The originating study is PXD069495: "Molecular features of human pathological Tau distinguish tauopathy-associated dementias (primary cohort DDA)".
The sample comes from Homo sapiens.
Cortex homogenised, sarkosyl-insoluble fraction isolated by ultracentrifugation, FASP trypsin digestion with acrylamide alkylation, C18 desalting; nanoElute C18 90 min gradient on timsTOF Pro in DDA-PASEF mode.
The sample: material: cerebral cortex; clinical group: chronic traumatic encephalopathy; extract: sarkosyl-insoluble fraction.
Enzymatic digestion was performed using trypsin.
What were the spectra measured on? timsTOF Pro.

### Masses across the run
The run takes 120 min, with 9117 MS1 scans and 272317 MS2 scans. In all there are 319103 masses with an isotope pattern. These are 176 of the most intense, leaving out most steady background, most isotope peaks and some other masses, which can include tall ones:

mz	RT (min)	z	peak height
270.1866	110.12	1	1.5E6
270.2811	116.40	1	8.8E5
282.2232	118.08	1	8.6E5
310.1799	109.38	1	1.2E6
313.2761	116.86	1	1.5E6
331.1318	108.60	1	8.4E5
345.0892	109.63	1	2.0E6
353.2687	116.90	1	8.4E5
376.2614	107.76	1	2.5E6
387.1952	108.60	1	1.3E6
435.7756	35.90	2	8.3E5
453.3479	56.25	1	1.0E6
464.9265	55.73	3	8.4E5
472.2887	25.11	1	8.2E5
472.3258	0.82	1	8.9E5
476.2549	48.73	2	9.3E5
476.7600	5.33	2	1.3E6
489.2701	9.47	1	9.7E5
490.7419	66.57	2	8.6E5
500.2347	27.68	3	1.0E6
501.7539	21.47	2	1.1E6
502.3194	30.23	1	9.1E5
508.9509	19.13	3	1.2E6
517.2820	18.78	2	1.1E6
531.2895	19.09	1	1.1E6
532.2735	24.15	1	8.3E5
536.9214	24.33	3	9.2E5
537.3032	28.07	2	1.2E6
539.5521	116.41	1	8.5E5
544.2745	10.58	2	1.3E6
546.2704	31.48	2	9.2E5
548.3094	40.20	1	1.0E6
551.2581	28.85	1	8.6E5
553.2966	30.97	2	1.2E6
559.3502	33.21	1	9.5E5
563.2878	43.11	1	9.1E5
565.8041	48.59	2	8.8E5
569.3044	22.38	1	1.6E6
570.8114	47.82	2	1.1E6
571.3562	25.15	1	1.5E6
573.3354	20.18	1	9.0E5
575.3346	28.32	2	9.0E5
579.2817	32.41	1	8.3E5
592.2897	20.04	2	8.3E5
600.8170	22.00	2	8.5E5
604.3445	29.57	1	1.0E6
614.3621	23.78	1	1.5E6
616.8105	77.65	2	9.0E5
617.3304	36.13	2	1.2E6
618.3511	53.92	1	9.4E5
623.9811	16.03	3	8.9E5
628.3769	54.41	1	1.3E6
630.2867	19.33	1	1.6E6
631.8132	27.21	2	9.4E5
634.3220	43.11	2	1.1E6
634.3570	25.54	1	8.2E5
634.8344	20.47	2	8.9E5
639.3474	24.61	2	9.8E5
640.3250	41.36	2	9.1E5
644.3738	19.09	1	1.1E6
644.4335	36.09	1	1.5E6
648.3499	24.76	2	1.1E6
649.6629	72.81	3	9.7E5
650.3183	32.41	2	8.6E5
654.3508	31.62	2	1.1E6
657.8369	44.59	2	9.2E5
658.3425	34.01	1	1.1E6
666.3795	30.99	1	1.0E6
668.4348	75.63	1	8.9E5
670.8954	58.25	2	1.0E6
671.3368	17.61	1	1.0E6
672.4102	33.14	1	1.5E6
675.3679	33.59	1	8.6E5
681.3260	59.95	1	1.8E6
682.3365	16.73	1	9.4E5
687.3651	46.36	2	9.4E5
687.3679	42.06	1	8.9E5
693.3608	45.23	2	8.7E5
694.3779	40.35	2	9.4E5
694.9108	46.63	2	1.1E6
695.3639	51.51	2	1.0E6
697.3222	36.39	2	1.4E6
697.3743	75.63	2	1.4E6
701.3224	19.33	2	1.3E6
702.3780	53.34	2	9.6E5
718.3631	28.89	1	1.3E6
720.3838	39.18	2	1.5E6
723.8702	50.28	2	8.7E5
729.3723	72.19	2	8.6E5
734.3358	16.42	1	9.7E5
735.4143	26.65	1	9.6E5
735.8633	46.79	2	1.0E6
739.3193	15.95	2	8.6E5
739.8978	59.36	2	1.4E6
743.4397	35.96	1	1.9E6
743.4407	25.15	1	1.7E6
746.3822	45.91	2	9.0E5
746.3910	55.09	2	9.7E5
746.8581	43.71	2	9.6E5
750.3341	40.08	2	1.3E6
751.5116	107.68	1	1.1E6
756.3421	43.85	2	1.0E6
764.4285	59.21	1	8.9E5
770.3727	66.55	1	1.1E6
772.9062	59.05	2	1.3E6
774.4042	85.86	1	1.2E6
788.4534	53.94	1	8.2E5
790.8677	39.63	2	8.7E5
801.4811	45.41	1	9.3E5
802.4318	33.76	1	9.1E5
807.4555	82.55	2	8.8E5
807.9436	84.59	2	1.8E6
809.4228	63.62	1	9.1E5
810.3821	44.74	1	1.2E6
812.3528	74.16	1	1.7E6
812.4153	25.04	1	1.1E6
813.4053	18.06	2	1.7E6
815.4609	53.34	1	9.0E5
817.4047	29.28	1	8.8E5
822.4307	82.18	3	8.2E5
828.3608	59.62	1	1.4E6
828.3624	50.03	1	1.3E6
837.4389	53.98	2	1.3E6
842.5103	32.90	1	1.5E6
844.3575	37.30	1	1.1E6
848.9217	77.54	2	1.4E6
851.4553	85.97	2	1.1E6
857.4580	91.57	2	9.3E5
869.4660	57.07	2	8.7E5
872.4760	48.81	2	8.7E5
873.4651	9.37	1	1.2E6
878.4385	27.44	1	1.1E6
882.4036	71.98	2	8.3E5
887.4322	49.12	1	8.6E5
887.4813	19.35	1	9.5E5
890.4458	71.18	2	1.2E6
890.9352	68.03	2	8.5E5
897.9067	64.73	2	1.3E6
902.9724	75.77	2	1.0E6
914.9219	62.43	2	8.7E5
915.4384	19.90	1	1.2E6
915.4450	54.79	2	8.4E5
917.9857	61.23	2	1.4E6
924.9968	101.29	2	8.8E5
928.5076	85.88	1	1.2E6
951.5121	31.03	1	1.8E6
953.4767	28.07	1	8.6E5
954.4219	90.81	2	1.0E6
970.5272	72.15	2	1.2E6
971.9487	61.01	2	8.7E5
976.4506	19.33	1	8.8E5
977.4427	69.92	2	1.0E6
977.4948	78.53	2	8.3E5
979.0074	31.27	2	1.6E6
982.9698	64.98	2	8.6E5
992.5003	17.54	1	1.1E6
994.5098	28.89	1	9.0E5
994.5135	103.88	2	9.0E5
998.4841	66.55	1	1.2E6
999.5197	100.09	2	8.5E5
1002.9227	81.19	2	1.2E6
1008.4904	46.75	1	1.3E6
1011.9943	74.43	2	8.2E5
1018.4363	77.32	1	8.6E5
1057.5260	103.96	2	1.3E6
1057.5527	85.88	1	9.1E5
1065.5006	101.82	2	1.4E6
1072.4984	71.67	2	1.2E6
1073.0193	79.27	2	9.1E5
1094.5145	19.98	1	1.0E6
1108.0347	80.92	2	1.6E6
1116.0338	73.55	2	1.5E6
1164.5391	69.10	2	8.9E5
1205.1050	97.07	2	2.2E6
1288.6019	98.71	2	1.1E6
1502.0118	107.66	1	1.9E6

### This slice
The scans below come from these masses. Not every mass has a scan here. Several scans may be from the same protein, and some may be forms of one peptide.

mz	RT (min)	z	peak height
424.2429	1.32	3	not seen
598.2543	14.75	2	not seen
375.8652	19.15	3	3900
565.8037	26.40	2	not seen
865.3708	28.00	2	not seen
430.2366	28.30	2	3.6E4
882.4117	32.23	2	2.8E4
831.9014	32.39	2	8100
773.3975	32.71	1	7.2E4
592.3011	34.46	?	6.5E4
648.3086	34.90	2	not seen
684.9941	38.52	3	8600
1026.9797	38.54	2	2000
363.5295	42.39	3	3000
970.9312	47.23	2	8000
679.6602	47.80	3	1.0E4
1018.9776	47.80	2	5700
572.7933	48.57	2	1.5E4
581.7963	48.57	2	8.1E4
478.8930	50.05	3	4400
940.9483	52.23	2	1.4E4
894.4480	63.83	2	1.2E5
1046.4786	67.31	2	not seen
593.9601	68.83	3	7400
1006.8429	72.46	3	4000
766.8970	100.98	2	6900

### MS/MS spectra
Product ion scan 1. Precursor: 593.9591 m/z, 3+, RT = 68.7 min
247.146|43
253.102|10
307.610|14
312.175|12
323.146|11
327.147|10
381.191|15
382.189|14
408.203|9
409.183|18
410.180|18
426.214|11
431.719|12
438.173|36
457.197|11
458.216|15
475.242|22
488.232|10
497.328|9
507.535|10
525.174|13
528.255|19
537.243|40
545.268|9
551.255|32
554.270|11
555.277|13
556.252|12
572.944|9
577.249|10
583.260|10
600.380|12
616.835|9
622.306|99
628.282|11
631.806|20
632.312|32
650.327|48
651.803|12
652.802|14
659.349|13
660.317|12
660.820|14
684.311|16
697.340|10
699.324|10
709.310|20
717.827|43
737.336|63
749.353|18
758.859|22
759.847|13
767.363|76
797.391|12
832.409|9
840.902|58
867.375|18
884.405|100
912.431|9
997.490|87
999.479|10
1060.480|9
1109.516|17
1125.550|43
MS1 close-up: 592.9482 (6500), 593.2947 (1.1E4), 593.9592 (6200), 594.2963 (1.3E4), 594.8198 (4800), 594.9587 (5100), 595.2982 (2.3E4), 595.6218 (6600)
Peaks accounted for: 884.405 -> y6+; 622.306 -> y4+; 997.490 -> y7+; 767.363 -> y12++; 737.336 -> y5+; 840.902 -> y13++; 717.827 -> y11++; 247.146 -> b2+; 1125.550 -> y8+; 438.173 -> internal-DGHQ; 758.859 -> y12-NH3++; 475.242 -> y3+; 709.310 -> y11-NH3++; 631.806 -> y9++; 409.183 -> internal-VDGH; 867.375 -> y6-NH3+; 458.216 -> y3-NH3+; 660.820 -> y10++ iso1; 660.317 -> y10++; 651.803 -> y10-NH3++; 312.175 -> y2+; 323.146 -> internal-GHQ; 554.270 -> y8-H2O++
Peptide: VFVDGHQLFDFYHR (99%)

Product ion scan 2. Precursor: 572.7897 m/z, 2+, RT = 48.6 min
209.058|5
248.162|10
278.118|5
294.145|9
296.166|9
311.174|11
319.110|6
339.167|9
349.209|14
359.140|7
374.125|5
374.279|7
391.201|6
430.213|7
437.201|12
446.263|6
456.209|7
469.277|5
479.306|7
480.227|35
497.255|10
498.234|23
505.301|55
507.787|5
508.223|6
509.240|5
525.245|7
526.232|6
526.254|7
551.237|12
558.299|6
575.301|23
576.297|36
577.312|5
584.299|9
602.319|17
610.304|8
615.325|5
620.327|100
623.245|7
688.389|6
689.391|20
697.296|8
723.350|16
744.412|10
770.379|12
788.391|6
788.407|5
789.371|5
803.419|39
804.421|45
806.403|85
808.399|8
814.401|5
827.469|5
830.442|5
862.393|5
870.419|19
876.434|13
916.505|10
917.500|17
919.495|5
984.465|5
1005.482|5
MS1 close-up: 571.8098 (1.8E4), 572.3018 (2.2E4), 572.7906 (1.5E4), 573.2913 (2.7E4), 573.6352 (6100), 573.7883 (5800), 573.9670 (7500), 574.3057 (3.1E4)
Peaks accounted for: 620.327 -> y6+; 806.403 -> y7+; 505.301 -> y5+; 602.319 -> y6-H2O+; 349.209 -> y3+; 311.174 -> a3+; 248.162 -> y2+; 497.255 -> a4+; 339.167 -> b3+; 697.296 -> b6+; 623.245 -> b5-NH3+; 525.245 -> b4+; 508.223 -> b4-NH3+; 788.391 -> y7-H2O+; 919.495 -> y8+; 209.058 -> b2-NH3+
Peptide: [Glu->pyro-Glu]-ENIWDGVTTK (75%)

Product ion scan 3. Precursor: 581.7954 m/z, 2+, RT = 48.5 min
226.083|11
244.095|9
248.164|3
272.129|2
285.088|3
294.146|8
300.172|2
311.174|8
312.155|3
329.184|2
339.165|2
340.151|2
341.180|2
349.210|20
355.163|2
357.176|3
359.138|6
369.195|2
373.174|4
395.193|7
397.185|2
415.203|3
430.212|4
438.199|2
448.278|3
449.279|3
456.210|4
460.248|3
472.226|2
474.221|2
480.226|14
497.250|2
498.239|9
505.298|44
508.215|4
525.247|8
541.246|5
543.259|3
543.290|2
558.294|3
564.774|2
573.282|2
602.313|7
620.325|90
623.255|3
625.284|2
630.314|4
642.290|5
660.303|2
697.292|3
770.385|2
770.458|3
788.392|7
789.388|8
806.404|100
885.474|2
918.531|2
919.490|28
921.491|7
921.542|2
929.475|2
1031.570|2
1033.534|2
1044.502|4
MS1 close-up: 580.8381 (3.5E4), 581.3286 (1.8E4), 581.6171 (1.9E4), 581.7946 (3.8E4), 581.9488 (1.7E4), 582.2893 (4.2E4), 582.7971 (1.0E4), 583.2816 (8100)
Peaks accounted for: 806.404 -> y7+; 620.325 -> y6+; 505.298 -> y5+; 919.490 -> y8+; 349.210 -> y3+; 226.083 -> b2-H2O+; 244.095 -> b2+; 789.388 -> y7-NH3+; 525.247 -> b4-H2O+; 602.313 -> y6-H2O+; 395.193 -> y7-NH3++; 788.392 -> y7-H2O+; 359.138 -> internal-WDG; 373.174 -> internal-DGVT; 357.176 -> b3+; 248.164 -> y2+; 697.292 -> b6-H2O+; 460.248 -> y8++; 543.259 -> b4+; 448.278 -> y4+; 1033.534 -> y9+; 329.184 -> a3+; 300.172 -> internal-IW; 339.165 -> b3-H2O+; 573.282 -> precursor-NH3++; 340.151 -> b3-NH3+
Peptide: ENIWDGVTTK (99%)

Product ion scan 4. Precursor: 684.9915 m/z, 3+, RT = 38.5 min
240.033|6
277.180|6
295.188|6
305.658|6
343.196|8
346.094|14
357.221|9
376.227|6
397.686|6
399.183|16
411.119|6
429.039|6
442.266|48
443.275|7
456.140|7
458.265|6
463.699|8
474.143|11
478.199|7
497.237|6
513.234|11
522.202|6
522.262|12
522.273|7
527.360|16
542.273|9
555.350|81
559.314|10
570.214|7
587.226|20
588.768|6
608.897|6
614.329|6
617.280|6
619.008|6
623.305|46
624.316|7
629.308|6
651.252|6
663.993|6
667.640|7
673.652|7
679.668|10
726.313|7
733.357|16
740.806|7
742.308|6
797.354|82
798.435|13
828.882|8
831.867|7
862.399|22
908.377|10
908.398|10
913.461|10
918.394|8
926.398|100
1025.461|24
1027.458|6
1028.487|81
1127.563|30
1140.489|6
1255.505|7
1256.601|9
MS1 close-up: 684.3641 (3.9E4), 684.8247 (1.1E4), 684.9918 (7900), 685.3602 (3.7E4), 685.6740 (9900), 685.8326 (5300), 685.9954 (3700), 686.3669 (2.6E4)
Peaks accounted for: 926.398 -> y7+; 797.354 -> y6+; 555.350 -> b5+; 1028.487 -> b9+; 442.266 -> b4+; 623.305 -> y5+; 1127.563 -> b10+; 1025.461 -> y8+; 862.399 -> y7-CH4SO+; 399.183 -> y6++; 733.357 -> y6-CH4SO+; 798.435 -> b7+; 522.262 -> y4+; 474.143 -> internal-QDDD; 513.234 -> y8++; 913.461 -> b8+; 908.377 -> y7-H2O+; 1256.601 -> b11+; 343.196 -> b3+; 463.699 -> y7++; 1255.505 -> y10+; 740.806 -> y12-H2O++; 1140.489 -> y9+; 522.202 -> internal-C[Propionamide]TM[Oxidation]V
Peptide: KDVVIQDDDVEC[Propionamide]TM[Oxidation]VEK (99%)

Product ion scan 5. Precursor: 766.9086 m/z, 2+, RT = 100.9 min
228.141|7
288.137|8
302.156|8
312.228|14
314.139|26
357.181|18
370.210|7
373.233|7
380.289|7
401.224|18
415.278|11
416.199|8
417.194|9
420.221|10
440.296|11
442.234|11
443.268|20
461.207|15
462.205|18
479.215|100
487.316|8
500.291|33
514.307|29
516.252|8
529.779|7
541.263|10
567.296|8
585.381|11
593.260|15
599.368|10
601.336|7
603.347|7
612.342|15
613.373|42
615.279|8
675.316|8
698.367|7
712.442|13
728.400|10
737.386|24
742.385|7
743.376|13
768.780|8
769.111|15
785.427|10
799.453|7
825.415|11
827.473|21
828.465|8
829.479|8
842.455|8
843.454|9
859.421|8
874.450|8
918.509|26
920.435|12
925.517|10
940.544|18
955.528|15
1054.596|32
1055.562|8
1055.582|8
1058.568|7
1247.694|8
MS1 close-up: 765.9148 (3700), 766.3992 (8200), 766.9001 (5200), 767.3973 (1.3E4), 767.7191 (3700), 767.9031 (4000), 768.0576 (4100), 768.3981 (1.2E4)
Peaks accounted for: 479.215 -> y4+; 613.373 -> b6+; 500.291 -> b5+; 1054.596 -> b10+; 827.473 -> b8+; 443.268 -> b4+; 401.224 -> internal-LVMG; 461.207 -> y4-H2O+; 593.260 -> y5+; 312.228 -> b3+; 712.442 -> b7+; 920.435 -> y8+; 585.381 -> a6+; 288.137 -> internal-VMG
Peptide: VLVMGIVDLNPESF (99%)

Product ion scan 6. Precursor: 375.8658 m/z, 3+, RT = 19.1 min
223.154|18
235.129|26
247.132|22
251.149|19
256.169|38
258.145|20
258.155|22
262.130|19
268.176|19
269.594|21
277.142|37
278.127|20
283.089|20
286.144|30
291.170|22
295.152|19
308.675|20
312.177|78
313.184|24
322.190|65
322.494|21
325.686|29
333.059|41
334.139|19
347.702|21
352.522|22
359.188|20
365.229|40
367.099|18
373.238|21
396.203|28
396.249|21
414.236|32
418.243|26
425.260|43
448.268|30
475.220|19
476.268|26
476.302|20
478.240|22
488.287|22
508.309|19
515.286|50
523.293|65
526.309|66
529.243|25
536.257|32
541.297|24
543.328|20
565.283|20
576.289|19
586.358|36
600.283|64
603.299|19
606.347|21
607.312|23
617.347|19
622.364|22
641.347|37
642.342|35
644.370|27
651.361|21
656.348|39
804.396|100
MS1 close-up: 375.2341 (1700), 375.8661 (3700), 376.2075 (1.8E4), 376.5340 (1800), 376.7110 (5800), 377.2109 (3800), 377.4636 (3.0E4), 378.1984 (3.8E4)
Peaks accounted for: 804.396 -> y6+; 312.177 -> y2+; 526.309 -> y4+; 322.190 -> b3+; 600.283 -> b5+; 425.260 -> y3+; 641.347 -> y5+; 529.243 -> internal-HLYD; 295.152 -> y2-NH3+; 508.309 -> y4-H2O+
Peptide: AHLYDTLHR (98%)

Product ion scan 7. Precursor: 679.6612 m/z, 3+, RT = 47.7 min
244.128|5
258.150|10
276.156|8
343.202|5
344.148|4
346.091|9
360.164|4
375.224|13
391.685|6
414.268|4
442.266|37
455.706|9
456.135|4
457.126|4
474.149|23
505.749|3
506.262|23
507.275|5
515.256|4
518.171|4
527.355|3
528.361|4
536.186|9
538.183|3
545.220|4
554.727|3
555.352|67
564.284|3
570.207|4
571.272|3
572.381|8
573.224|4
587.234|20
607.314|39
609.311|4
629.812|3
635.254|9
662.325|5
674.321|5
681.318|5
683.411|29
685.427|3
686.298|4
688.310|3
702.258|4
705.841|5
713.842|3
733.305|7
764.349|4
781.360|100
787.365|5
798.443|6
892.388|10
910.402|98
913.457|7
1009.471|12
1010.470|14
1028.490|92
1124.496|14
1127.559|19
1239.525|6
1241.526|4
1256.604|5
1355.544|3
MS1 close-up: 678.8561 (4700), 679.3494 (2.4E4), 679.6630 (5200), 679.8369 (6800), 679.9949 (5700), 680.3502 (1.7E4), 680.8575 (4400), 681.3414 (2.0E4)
Relative to scan 4, the neutral mass is about 15.99 Da lighter. Shared peaks include that scan's b3+, b4+, b5+, b7+, b8+, b9+, b10+ and b11+. Moved by the same mass, divided by the ion's charge: scan 4's y4+ to 506.262, y5+ to 607.314, y6+ to 781.360, y7+ to 910.402, y7++ to 455.706.
Peaks accounted for: 781.360 -> y6+; 910.402 -> y7+; 1028.490 -> b9+; 555.352 -> b5+; 607.314 -> y5+; 442.266 -> b4+; 683.411 -> b6+; 474.149 -> internal-QDDD; 506.262 -> y4+; 1127.559 -> b10+; 1124.496 -> y9+; 1010.470 -> y8+ iso1; 375.224 -> y3+; 1009.471 -> y8+; 892.388 -> y7-H2O+; 346.091 -> internal-DDD; 455.706 -> y7++; 536.186 -> internal-EC[Propionamide]TM; 276.156 -> y2+; 913.457 -> b8+; 1239.525 -> y10+; 798.443 -> b7+; 343.202 -> b3+; 1256.604 -> b11+; 244.128 -> b2+; 344.148 -> internal-DVE; 527.355 -> a5+; 564.284 -> b10++; 505.749 -> b9-H2O++
Peptide: KDVVIQDDDVEC[Propionamide]TMVEK (99%)

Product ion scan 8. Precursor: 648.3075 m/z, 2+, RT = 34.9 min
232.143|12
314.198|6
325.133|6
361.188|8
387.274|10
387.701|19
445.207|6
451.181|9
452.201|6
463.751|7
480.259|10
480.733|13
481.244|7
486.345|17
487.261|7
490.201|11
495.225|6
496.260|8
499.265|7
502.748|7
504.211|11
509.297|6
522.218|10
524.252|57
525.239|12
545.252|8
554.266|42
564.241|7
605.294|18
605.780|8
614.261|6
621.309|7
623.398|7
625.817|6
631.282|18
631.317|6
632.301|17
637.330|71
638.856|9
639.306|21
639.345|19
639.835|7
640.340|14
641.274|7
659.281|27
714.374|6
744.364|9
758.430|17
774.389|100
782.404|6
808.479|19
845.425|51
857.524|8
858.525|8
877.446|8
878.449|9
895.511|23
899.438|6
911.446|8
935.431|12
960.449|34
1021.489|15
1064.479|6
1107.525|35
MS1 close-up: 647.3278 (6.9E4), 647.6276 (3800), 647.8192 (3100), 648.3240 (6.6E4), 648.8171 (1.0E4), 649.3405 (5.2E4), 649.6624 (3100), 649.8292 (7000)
Peaks accounted for: 774.389 -> y6+; 637.330 -> y5+; 524.252 -> y4+; 845.425 -> y7+; 554.266 -> y9++; 1107.525 -> y9+; 960.449 -> y8+; 659.281 -> b6+; 639.306 -> precursor-H2O++; 387.701 -> y6++; 631.282 -> a6+; 480.733 -> y8++; 232.143 -> y2+; 935.431 -> b8+; 504.211 -> b5-H2O+; 522.218 -> b5+; 451.181 -> b4+; 361.188 -> y3+; 545.252 -> y9-H2O++; 641.274 -> b6-H2O+; 1064.479 -> b9+
Peptide: STFDAHIYEGR (99%)

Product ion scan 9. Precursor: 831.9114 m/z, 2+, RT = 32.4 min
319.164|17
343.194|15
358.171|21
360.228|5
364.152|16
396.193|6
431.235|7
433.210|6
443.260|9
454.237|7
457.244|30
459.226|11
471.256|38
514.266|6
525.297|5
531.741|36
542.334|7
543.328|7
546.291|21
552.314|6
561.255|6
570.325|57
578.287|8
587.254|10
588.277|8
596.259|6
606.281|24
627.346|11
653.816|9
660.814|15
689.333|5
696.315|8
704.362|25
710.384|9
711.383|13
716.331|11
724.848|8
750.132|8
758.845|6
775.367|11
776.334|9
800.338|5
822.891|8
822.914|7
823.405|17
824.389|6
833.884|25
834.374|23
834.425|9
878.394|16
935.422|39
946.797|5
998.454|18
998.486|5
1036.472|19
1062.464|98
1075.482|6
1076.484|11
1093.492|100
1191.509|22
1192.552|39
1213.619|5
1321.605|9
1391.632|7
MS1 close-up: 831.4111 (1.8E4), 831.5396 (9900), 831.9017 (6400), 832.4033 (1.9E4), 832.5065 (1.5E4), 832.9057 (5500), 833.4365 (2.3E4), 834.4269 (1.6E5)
Peaks accounted for: 1093.492 -> y11+; 570.325 -> b6+; 935.422 -> y9+; 1192.552 -> y12+; 471.256 -> b5+; 704.362 -> y7+; 546.291 -> y5+; 358.171 -> internal-TGAQ; 1036.472 -> y10+; 823.405 -> precursor-NH3++; 319.164 -> y3+; 878.394 -> y8+; 343.194 -> b4+; 660.814 -> y13++; 775.367 -> y16++; 1076.484 -> y11-NH3+; 716.331 -> y15-NH3++; 627.346 -> b7+; 443.260 -> a5+; 710.384 -> b8-H2O+; 588.277 -> y12-NH3++; 724.848 -> y15++; 822.914 -> precursor-H2O++; 454.237 -> b5-NH3+; 1391.632 -> y14+; 552.314 -> b6-H2O+; 433.210 -> y4+; 1075.482 -> y11-H2O+; 998.486 -> b11-H2O+
Peptide: ITGAQVGTGC[Propionamide]GTLNDGK (99%)

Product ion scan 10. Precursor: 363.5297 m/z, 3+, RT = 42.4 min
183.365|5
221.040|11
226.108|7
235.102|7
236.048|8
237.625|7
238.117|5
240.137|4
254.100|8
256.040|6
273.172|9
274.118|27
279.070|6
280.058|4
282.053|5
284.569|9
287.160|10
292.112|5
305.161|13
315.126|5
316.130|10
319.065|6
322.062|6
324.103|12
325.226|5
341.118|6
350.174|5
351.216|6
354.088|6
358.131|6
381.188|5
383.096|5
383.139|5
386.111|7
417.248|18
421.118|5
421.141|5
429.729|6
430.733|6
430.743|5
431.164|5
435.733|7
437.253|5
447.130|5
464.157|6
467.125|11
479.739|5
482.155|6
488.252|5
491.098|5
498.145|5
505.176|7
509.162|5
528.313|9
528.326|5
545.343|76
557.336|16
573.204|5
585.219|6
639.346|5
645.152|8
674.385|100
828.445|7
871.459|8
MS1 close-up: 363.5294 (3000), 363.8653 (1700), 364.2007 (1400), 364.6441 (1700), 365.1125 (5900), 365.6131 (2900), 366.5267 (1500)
Peaks accounted for: 674.385 -> y5+; 545.343 -> y4+; 417.248 -> y3+; 273.172 -> y4++; 528.313 -> y4-NH3+; 430.733 -> y6++; 488.252 -> y7++; 479.739 -> y7-NH3++
Peptide: IDWEKLER (99%)

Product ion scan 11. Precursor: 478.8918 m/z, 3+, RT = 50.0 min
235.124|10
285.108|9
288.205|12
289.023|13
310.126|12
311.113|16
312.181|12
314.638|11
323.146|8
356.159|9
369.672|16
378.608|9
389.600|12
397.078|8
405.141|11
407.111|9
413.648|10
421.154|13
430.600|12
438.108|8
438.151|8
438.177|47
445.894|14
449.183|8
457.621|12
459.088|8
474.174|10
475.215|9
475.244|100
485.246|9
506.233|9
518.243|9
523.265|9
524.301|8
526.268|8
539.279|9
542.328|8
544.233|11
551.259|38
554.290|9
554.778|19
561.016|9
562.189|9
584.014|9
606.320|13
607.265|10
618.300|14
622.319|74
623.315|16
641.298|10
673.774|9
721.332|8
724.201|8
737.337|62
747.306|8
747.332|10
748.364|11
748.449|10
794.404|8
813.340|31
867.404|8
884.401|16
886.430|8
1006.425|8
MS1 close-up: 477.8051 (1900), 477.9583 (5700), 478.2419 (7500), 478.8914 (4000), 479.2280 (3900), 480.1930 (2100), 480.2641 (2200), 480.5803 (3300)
Compared with scan 1, the neutral mass is about 345.20 Da lighter. Shared peaks include scan 1's y2+, y3+, y4+, y5+ and y6+.
Peaks accounted for: 475.244 -> y3+; 622.319 -> y4+; 737.337 -> y5+; 438.177 -> b4+; 551.259 -> b5+; 813.340 -> b7+; 884.401 -> y6+; 421.154 -> b4-NH3+; 312.181 -> y2+; 523.265 -> a5+; 323.146 -> internal-GHQ
Peptide: DGHQLFDFYHR (99%)

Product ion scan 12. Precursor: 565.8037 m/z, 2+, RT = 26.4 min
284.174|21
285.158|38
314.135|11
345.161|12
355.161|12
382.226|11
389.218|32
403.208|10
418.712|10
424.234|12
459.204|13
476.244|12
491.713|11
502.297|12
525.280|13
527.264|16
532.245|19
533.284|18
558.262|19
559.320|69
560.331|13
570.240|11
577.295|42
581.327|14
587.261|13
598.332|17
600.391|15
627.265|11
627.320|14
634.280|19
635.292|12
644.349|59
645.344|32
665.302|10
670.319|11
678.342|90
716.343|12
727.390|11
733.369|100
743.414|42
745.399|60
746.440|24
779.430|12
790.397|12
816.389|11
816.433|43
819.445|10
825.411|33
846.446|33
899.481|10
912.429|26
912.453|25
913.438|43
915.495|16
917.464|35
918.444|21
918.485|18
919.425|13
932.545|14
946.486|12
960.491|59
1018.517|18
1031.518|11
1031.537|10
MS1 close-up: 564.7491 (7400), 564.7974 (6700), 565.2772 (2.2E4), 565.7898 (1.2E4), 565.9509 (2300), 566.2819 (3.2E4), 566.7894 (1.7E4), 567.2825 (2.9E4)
Peaks accounted for: 733.369 -> y6+; 559.320 -> y5+; 960.491 -> y8+; 285.158 -> b3+; 846.446 -> y7+; 389.218 -> y3+; 459.204 -> internal-NLC[Propionamide]G; 502.297 -> y4+; 345.161 -> internal-LC[Propionamide]G; 716.343 -> y6-NH3+; 1031.537 -> y9+
Peptide: VANLC[Propionamide]GINQK (99%)
Further peaks fit a co-eluting peptide: DPTAFGSGIHK/2 at m/z 565.29, with 284.174 -> y2+; 314.135 -> b3+; 532.245 -> b5+; 598.332 -> y6+; 745.399 -> y7+; 816.433 -> y8+

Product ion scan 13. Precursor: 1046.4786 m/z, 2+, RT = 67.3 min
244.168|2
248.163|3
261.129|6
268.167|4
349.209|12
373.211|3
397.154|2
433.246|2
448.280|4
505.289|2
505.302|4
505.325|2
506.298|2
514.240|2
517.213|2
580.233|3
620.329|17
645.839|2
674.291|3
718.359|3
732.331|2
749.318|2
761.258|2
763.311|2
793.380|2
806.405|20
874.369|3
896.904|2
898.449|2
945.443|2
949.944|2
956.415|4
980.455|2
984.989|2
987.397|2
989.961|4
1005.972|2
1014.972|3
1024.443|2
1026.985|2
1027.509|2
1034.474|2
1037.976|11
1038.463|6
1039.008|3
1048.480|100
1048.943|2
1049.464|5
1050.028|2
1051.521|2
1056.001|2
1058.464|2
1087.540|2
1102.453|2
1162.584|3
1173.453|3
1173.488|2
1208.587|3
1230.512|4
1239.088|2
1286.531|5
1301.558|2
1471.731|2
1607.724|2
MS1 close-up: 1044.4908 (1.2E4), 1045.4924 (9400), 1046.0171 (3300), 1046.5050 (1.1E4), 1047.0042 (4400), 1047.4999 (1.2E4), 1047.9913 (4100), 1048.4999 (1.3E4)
Against scan 3, this peptide measures about 929.37 Da heavier. Recurring here: scan 3's y2+, y3+, y4+, y5+, y6+ and y7+. Moved by the same mass: scan 3's b2+ to 1173.453 (b10+ here), b3+ to 1286.531 (b11+ here).
Peaks accounted for: 806.405 -> y7+; 620.329 -> y6+; 349.209 -> y3+; 1037.976 -> precursor-NH3++; 1286.531 -> b11+; 505.302 -> y5+; 448.280 -> y4+; 1173.453 -> b10+; 248.163 -> y2+; 1162.584 -> y10+; 896.904 -> y15++; 645.839 -> y11++
Peptide: IADFGM[Oxidation]C[Trioxidation]KENIWDGVTTK (85%)

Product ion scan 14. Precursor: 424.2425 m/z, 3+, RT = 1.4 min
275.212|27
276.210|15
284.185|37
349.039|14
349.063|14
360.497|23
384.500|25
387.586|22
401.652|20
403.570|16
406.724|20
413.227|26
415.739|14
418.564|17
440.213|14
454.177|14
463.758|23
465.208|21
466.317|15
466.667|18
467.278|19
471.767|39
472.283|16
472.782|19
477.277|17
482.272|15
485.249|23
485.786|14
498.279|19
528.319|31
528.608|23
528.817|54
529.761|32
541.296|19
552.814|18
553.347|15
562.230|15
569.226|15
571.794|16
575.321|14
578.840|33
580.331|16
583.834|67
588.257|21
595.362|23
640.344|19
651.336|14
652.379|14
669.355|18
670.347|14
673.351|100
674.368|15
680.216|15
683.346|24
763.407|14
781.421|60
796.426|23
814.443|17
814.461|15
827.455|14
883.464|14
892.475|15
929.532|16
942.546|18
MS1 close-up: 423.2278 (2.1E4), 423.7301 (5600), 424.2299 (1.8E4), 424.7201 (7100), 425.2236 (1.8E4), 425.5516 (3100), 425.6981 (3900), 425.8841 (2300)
Peaks accounted for: 673.351 -> y6+; 471.767 -> y8++; 578.840 -> y10++; 528.319 -> y9++; 275.212 -> y2+; 406.724 -> y7-NH3++; 942.546 -> y8+; 418.564 -> precursor-NH3+++
Peptide: NTLIRPDGEKK (95%)

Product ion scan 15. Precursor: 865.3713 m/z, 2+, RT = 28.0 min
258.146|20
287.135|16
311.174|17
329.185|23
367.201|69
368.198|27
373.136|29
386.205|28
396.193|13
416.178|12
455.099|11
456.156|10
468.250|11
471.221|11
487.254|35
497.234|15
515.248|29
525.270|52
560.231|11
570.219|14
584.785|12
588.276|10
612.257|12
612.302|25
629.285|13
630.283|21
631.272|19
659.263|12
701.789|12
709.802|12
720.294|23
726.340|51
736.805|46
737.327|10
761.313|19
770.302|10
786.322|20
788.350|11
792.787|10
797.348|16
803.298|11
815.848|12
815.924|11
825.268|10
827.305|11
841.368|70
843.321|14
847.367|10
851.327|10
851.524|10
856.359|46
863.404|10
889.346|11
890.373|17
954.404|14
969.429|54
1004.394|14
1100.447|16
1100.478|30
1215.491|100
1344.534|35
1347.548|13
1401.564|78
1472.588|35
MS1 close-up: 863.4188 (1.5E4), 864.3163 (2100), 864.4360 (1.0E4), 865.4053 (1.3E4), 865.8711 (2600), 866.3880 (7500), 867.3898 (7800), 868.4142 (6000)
Peaks accounted for: 1215.491 -> y11+; 1401.564 -> y13+; 841.368 -> y8+; 367.201 -> y3+; 969.429 -> y9+; 525.270 -> y5+; 726.340 -> y7+; 856.359 -> precursor-H2O++; 736.805 -> y14++; 1472.588 -> y14+; 487.254 -> a6+; 1344.534 -> y12+; 1100.478 -> y10+; 373.136 -> internal-AGED; 515.248 -> b6+; 386.205 -> b5+; 368.198 -> b5-H2O+; 612.302 -> y6+; 329.185 -> b4+; 630.283 -> b7+; 258.146 -> b3+; 786.322 -> y15++; 761.313 -> b8+; 311.174 -> b4-H2O+; 1100.447 -> b11-H2O+; 497.234 -> b6-H2O+; 1004.394 -> b10+; 612.257 -> b7-H2O+; 468.250 -> y4+
Peptide: TGVAGEDMQDNSGTYGK (99%)

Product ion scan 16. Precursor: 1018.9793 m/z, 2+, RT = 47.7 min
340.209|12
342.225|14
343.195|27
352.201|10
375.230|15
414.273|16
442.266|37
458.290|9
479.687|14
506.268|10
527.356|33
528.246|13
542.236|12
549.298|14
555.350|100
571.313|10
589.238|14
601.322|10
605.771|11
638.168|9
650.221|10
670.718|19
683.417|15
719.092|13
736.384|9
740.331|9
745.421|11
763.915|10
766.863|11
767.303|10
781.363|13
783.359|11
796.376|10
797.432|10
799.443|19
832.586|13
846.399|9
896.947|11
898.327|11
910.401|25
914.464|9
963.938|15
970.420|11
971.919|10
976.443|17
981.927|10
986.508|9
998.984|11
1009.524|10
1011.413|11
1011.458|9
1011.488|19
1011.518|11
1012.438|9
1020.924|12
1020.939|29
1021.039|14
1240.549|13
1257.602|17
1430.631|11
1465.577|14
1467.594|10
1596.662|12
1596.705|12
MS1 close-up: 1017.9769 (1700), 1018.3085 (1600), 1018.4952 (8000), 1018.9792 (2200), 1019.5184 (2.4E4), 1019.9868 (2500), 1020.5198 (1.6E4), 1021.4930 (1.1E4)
The same neutral mass as scan 7, at another charge and at about the same time. Recurring here: that scan's b3+, b4+, b5+, b6+, y3+, y4+, y6+ and y7+.
Peaks accounted for: 555.350 -> b5+; 442.266 -> b4+; 527.356 -> a5+; 343.195 -> b3+; 910.401 -> y7+; 414.273 -> a4+; 375.230 -> y3+; 683.417 -> b6+; 1465.577 -> y12-NH3+; 781.363 -> y6+; 1430.631 -> b12+; 506.268 -> y4+; 1011.458 -> b9-NH3+
Peptide: KDVVIQDDDVEC[Propionamide]TMVEK (99%)

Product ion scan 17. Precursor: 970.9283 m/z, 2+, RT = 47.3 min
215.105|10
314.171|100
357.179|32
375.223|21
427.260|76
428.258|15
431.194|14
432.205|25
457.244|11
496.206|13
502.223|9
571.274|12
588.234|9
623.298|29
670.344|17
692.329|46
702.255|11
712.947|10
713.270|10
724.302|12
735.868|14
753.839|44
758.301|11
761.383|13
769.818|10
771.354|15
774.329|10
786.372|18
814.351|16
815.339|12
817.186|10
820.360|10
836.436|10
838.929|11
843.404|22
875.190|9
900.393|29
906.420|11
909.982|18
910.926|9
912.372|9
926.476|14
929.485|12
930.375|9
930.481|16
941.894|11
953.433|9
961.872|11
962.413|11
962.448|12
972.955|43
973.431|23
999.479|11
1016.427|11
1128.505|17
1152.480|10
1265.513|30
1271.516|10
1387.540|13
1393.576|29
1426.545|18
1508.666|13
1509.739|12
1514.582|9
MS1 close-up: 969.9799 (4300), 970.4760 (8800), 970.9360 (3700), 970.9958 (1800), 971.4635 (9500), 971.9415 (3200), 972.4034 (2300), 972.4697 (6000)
Peaks accounted for: 314.171 -> b3+; 427.260 -> b4+; 357.179 -> internal-IQD; 900.393 -> b8+; 375.223 -> y3+; 670.344 -> b6+; 1128.505 -> b10+; 814.351 -> y13++; 962.413 -> precursor-NH3++; 999.479 -> b9+; 215.105 -> b2+; 1271.516 -> y10+; 1514.582 -> y12+
Peptide: DVVIQDDDVEC[Propionamide]TM[Dioxidation]VEK (50%)

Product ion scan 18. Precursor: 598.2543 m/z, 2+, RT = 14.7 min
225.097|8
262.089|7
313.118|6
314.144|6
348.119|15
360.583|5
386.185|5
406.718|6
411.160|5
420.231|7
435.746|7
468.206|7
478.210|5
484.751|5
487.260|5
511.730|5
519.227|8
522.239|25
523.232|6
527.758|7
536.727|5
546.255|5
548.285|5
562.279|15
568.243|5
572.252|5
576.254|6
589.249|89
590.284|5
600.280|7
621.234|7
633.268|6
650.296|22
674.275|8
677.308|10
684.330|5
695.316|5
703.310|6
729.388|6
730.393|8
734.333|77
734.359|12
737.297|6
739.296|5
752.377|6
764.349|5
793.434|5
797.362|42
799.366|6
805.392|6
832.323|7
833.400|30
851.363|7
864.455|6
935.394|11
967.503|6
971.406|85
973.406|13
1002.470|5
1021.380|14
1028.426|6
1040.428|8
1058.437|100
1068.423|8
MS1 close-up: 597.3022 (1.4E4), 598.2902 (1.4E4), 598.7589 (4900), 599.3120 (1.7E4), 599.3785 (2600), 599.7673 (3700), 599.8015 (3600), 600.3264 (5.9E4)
Peaks accounted for: 1058.437 -> y8+; 589.249 -> precursor-H2O++; 971.406 -> y7+; 797.362 -> y6+; 522.239 -> y4+; 650.296 -> y5+; 1021.380 -> b8+; 225.097 -> b2+; 1040.428 -> y8-H2O+; 674.275 -> b5+; 633.268 -> y5-NH3+
Peptide: HSC[Propionamide]FQTMDR (99%)

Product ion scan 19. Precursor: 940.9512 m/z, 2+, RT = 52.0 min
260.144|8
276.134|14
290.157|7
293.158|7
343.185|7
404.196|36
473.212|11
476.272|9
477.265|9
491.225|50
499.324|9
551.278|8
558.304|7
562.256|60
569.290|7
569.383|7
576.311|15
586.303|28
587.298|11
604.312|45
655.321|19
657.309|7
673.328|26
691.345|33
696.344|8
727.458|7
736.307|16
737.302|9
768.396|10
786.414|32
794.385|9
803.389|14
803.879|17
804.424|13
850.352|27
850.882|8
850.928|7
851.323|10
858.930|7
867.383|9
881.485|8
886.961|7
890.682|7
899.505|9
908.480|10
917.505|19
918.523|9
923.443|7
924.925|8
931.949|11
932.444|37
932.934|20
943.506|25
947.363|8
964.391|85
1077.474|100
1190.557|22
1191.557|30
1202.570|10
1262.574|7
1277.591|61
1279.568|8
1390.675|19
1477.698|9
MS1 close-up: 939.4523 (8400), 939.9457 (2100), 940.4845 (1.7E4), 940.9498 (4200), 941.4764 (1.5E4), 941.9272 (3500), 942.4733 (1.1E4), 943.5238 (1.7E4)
Peaks accounted for: 1077.474 -> y9+; 964.391 -> y8+; 1277.591 -> y11+; 562.256 -> y5+; 491.225 -> b4+; 604.312 -> b5+; 932.444 -> precursor-NH3++; 404.196 -> b3+; 691.345 -> b6+; 786.414 -> b7-H2O+; 1191.557 -> y10+ iso1; 586.303 -> b5-H2O+; 850.352 -> y7+; 673.328 -> b6-H2O+; 1190.557 -> y10+; 1390.675 -> b12+; 917.505 -> b8+; 736.307 -> y6+; 576.311 -> a5+; 803.389 -> y14++; 276.134 -> b2+; 804.424 -> b7+; 931.949 -> precursor-H2O++; 473.212 -> b4-H2O+; 794.385 -> y14-H2O++; 899.505 -> b8-H2O+; 1477.698 -> y13+; 947.363 -> y8-NH3+
Peptide: FQQSLSIINNC[Propionamide]ANSDR (99%)

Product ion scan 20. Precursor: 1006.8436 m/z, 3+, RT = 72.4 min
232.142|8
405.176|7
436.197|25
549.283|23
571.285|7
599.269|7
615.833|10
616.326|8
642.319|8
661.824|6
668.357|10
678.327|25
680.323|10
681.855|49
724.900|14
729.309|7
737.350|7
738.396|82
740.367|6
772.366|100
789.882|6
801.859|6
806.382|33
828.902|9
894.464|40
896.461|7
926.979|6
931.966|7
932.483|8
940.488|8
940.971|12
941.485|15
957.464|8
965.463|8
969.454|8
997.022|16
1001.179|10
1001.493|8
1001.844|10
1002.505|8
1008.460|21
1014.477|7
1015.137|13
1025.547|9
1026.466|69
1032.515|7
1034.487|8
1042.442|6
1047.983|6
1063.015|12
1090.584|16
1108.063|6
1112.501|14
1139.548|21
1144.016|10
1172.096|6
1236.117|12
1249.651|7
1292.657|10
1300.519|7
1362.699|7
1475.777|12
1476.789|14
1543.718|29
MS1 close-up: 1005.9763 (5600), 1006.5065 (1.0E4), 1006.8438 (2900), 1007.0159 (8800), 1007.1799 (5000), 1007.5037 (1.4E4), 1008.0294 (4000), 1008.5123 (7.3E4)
Peaks accounted for: 772.366 -> y14++; 738.396 -> b14++; 1026.466 -> y9+; 681.855 -> b13++; 894.464 -> b8+; 806.382 -> y7+; 1543.718 -> y14+; 678.327 -> y6+; 436.197 -> y4+; 549.283 -> y5+; 1008.460 -> y9-H2O+; 1139.548 -> y10+; 1090.584 -> b10+; 997.022 -> b19++; 1476.789 -> b14+ iso1; 1063.015 -> y20++; 1475.777 -> b14+; 615.833 -> b12-H2O++; 680.323 -> y12++; 1001.179 -> precursor-NH3+++; 828.902 -> y15++; 1025.547 -> b20++; 616.326 -> b12-NH3++; 969.454 -> y8+; 232.142 -> y2+; 940.488 -> b18++; 1014.477 -> y19++; 1362.699 -> b13+; 931.966 -> b18-NH3++; 405.176 -> internal-PSGY; 740.367 -> y14-CH4SO++
Peptide: VVTSEQHIPVSANLPSGYLGYQELGM[Oxidation]GR (99%)

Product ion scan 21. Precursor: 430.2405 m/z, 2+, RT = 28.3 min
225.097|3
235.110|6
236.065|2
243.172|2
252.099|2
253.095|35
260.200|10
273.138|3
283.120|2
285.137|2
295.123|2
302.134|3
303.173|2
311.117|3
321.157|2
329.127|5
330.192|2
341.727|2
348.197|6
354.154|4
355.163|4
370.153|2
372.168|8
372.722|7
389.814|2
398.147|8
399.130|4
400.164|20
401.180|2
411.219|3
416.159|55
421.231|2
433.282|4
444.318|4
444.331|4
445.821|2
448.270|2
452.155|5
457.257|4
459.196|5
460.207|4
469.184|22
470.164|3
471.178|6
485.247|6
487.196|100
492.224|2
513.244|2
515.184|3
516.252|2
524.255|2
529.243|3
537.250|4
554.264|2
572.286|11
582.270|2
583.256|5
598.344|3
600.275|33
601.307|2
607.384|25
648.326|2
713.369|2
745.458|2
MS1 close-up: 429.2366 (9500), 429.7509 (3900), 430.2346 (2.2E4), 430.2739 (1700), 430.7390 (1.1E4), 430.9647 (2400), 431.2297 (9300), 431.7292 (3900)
Peaks accounted for: 487.196 -> b4+; 416.159 -> b3+; 253.095 -> b2+; 600.275 -> b5+; 607.384 -> y5+; 469.184 -> b4-H2O+; 572.286 -> a5+; 260.200 -> y2+; 372.168 -> internal-HYA; 398.147 -> b3-H2O+; 372.722 -> y6++; 235.110 -> internal-YA; 444.318 -> y4+; 225.097 -> a2+; 421.231 -> precursor-H2O++; 713.369 -> b6+; 582.270 -> b5-H2O+; 243.172 -> y2-NH3+
Peptide: DHYAIIK (99%)

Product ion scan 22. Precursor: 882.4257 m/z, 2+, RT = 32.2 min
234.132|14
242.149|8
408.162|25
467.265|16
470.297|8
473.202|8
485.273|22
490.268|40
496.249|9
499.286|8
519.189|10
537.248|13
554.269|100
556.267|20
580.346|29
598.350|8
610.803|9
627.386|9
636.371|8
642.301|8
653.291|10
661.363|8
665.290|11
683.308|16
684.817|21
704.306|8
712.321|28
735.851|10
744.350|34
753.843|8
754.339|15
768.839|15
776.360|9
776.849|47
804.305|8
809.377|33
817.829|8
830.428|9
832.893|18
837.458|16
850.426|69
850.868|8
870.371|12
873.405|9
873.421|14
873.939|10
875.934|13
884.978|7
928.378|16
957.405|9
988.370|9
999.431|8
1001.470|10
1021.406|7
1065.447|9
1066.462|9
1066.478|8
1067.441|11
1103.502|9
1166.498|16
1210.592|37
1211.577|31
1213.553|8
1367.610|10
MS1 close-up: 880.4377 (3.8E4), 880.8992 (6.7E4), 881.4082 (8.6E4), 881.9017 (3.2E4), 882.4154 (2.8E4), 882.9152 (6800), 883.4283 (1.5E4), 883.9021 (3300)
Peaks accounted for: 554.269 -> y4+; 850.426 -> precursor-CH4SO++; 490.268 -> y4-CH4SO+; 1210.592 -> b11+; 744.350 -> y13-CH4SO++; 809.377 -> b14++; 580.346 -> b6-H2O+; 712.321 -> y12++; 408.162 -> internal-PYM[Oxidation]; 485.273 -> b5+; 832.893 -> y14++; 467.265 -> b5-H2O+; 1166.498 -> y9+; 928.378 -> y7+; 683.308 -> y5+; 754.339 -> y6+; 873.421 -> precursor-H2O++; 537.248 -> y4-NH3+; 665.290 -> y5-H2O+; 735.851 -> b13++; 1065.447 -> y8+; 776.360 -> y13++; 598.350 -> b6+
Peptide: VLQGSITHC[Propionamide]AEPYM[Oxidation]K (99%)

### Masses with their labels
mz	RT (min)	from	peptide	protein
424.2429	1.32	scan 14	NTLIRPDGEKK	RPL23A
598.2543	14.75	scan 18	HSC[Propionamide]FQTMDR	PRKCB
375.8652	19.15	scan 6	AHLYDTLHR	DOCK9
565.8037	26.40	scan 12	VANLC[Propionamide]GINQK	PRKCD (or a close relative)
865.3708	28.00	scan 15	TGVAGEDMQDNSGTYGK	PRKCD
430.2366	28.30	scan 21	DHYAIIK	RPL23A
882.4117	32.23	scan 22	VLQGSITHC[Propionamide]AEPYM[Oxidation]K	DOCK9
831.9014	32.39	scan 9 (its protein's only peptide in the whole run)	ITGAQVGTGC[Propionamide]GTLNDGK	RELN (rests on one peptide)
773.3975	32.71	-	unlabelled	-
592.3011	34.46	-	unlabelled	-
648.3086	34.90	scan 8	STFDAHIYEGR	PRKCD
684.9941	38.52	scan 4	KDVVIQDDDVEC[Propionamide]TM[Oxidation]VEK	PRKCB (or a close relative)
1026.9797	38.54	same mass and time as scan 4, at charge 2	KDVVIQDDDVEC[Propionamide]TM[Oxidation]VEK	PRKCB (or a close relative)
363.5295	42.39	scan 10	IDWEKLER	PRKCB
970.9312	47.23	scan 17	DVVIQDDDVEC[Propionamide]TM[Dioxidation]VEK (only a guess)	PRKCB (or a close relative), if the peptide is right
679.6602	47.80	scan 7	KDVVIQDDDVEC[Propionamide]TMVEK	PRKCB (or a close relative)
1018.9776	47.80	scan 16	KDVVIQDDDVEC[Propionamide]TMVEK	PRKCB (or a close relative)
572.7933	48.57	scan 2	[Glu->pyro-Glu]-ENIWDGVTTK (uncertain)	PRKCB, if the peptide is right
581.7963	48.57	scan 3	ENIWDGVTTK	PRKCB
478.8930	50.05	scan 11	DGHQLFDFYHR	LGALSL
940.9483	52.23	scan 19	FQQSLSIINNC[Propionamide]ANSDR	DOCK9
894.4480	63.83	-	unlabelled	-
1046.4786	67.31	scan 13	IADFGM[Oxidation]C[Trioxidation]KENIWDGVTTK	PRKCB
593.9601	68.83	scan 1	VFVDGHQLFDFYHR	LGALSL
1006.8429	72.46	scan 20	VVTSEQHIPVSANLPSGYLGYQELGM[Oxidation]GR	DOCK9
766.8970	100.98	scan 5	VLVMGIVDLNPESF	LGALSL

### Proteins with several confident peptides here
- Scans 1, 5 and 11: 3 peptides of Galectin-related protein (LGALSL, Q3ZCW2). These scans cover residues 54-67 and 137-150 of its 172 residues.
- Scans 3, 4, 7, 10, 13, 16 and 18: 5 peptides of Protein kinase C beta type (PRKCB, P05771). These scans cover residues 375-391, 407-415, 482-499 and 603-610 of its 671 residues. 1 of the peptides could also come from a close relative. Scans 2 and 17 may belong here too.
- Scans 6, 19, 20 and 22: 4 peptides of Dedicator of cytokinesis protein 9 (DOCK9, Q9BZ29). These scans cover residues 482-496, 768-795, 1543-1558 and 1755-1763 of its 2069 residues.
- Scans 8, 12 and 15: 3 peptides of Protein kinase C delta type (PRKCD, Q05655). These scans cover residues 57-67, 276-285 and 320-336 of its 676 residues. 1 of the peptides could also come from a close relative.
- Scans 14 and 21: 2 peptides of Large ribosomal subunit protein uL23 (RPL23A, P62750). These scans cover residues 72-78 and 125-135 of its 156 residues.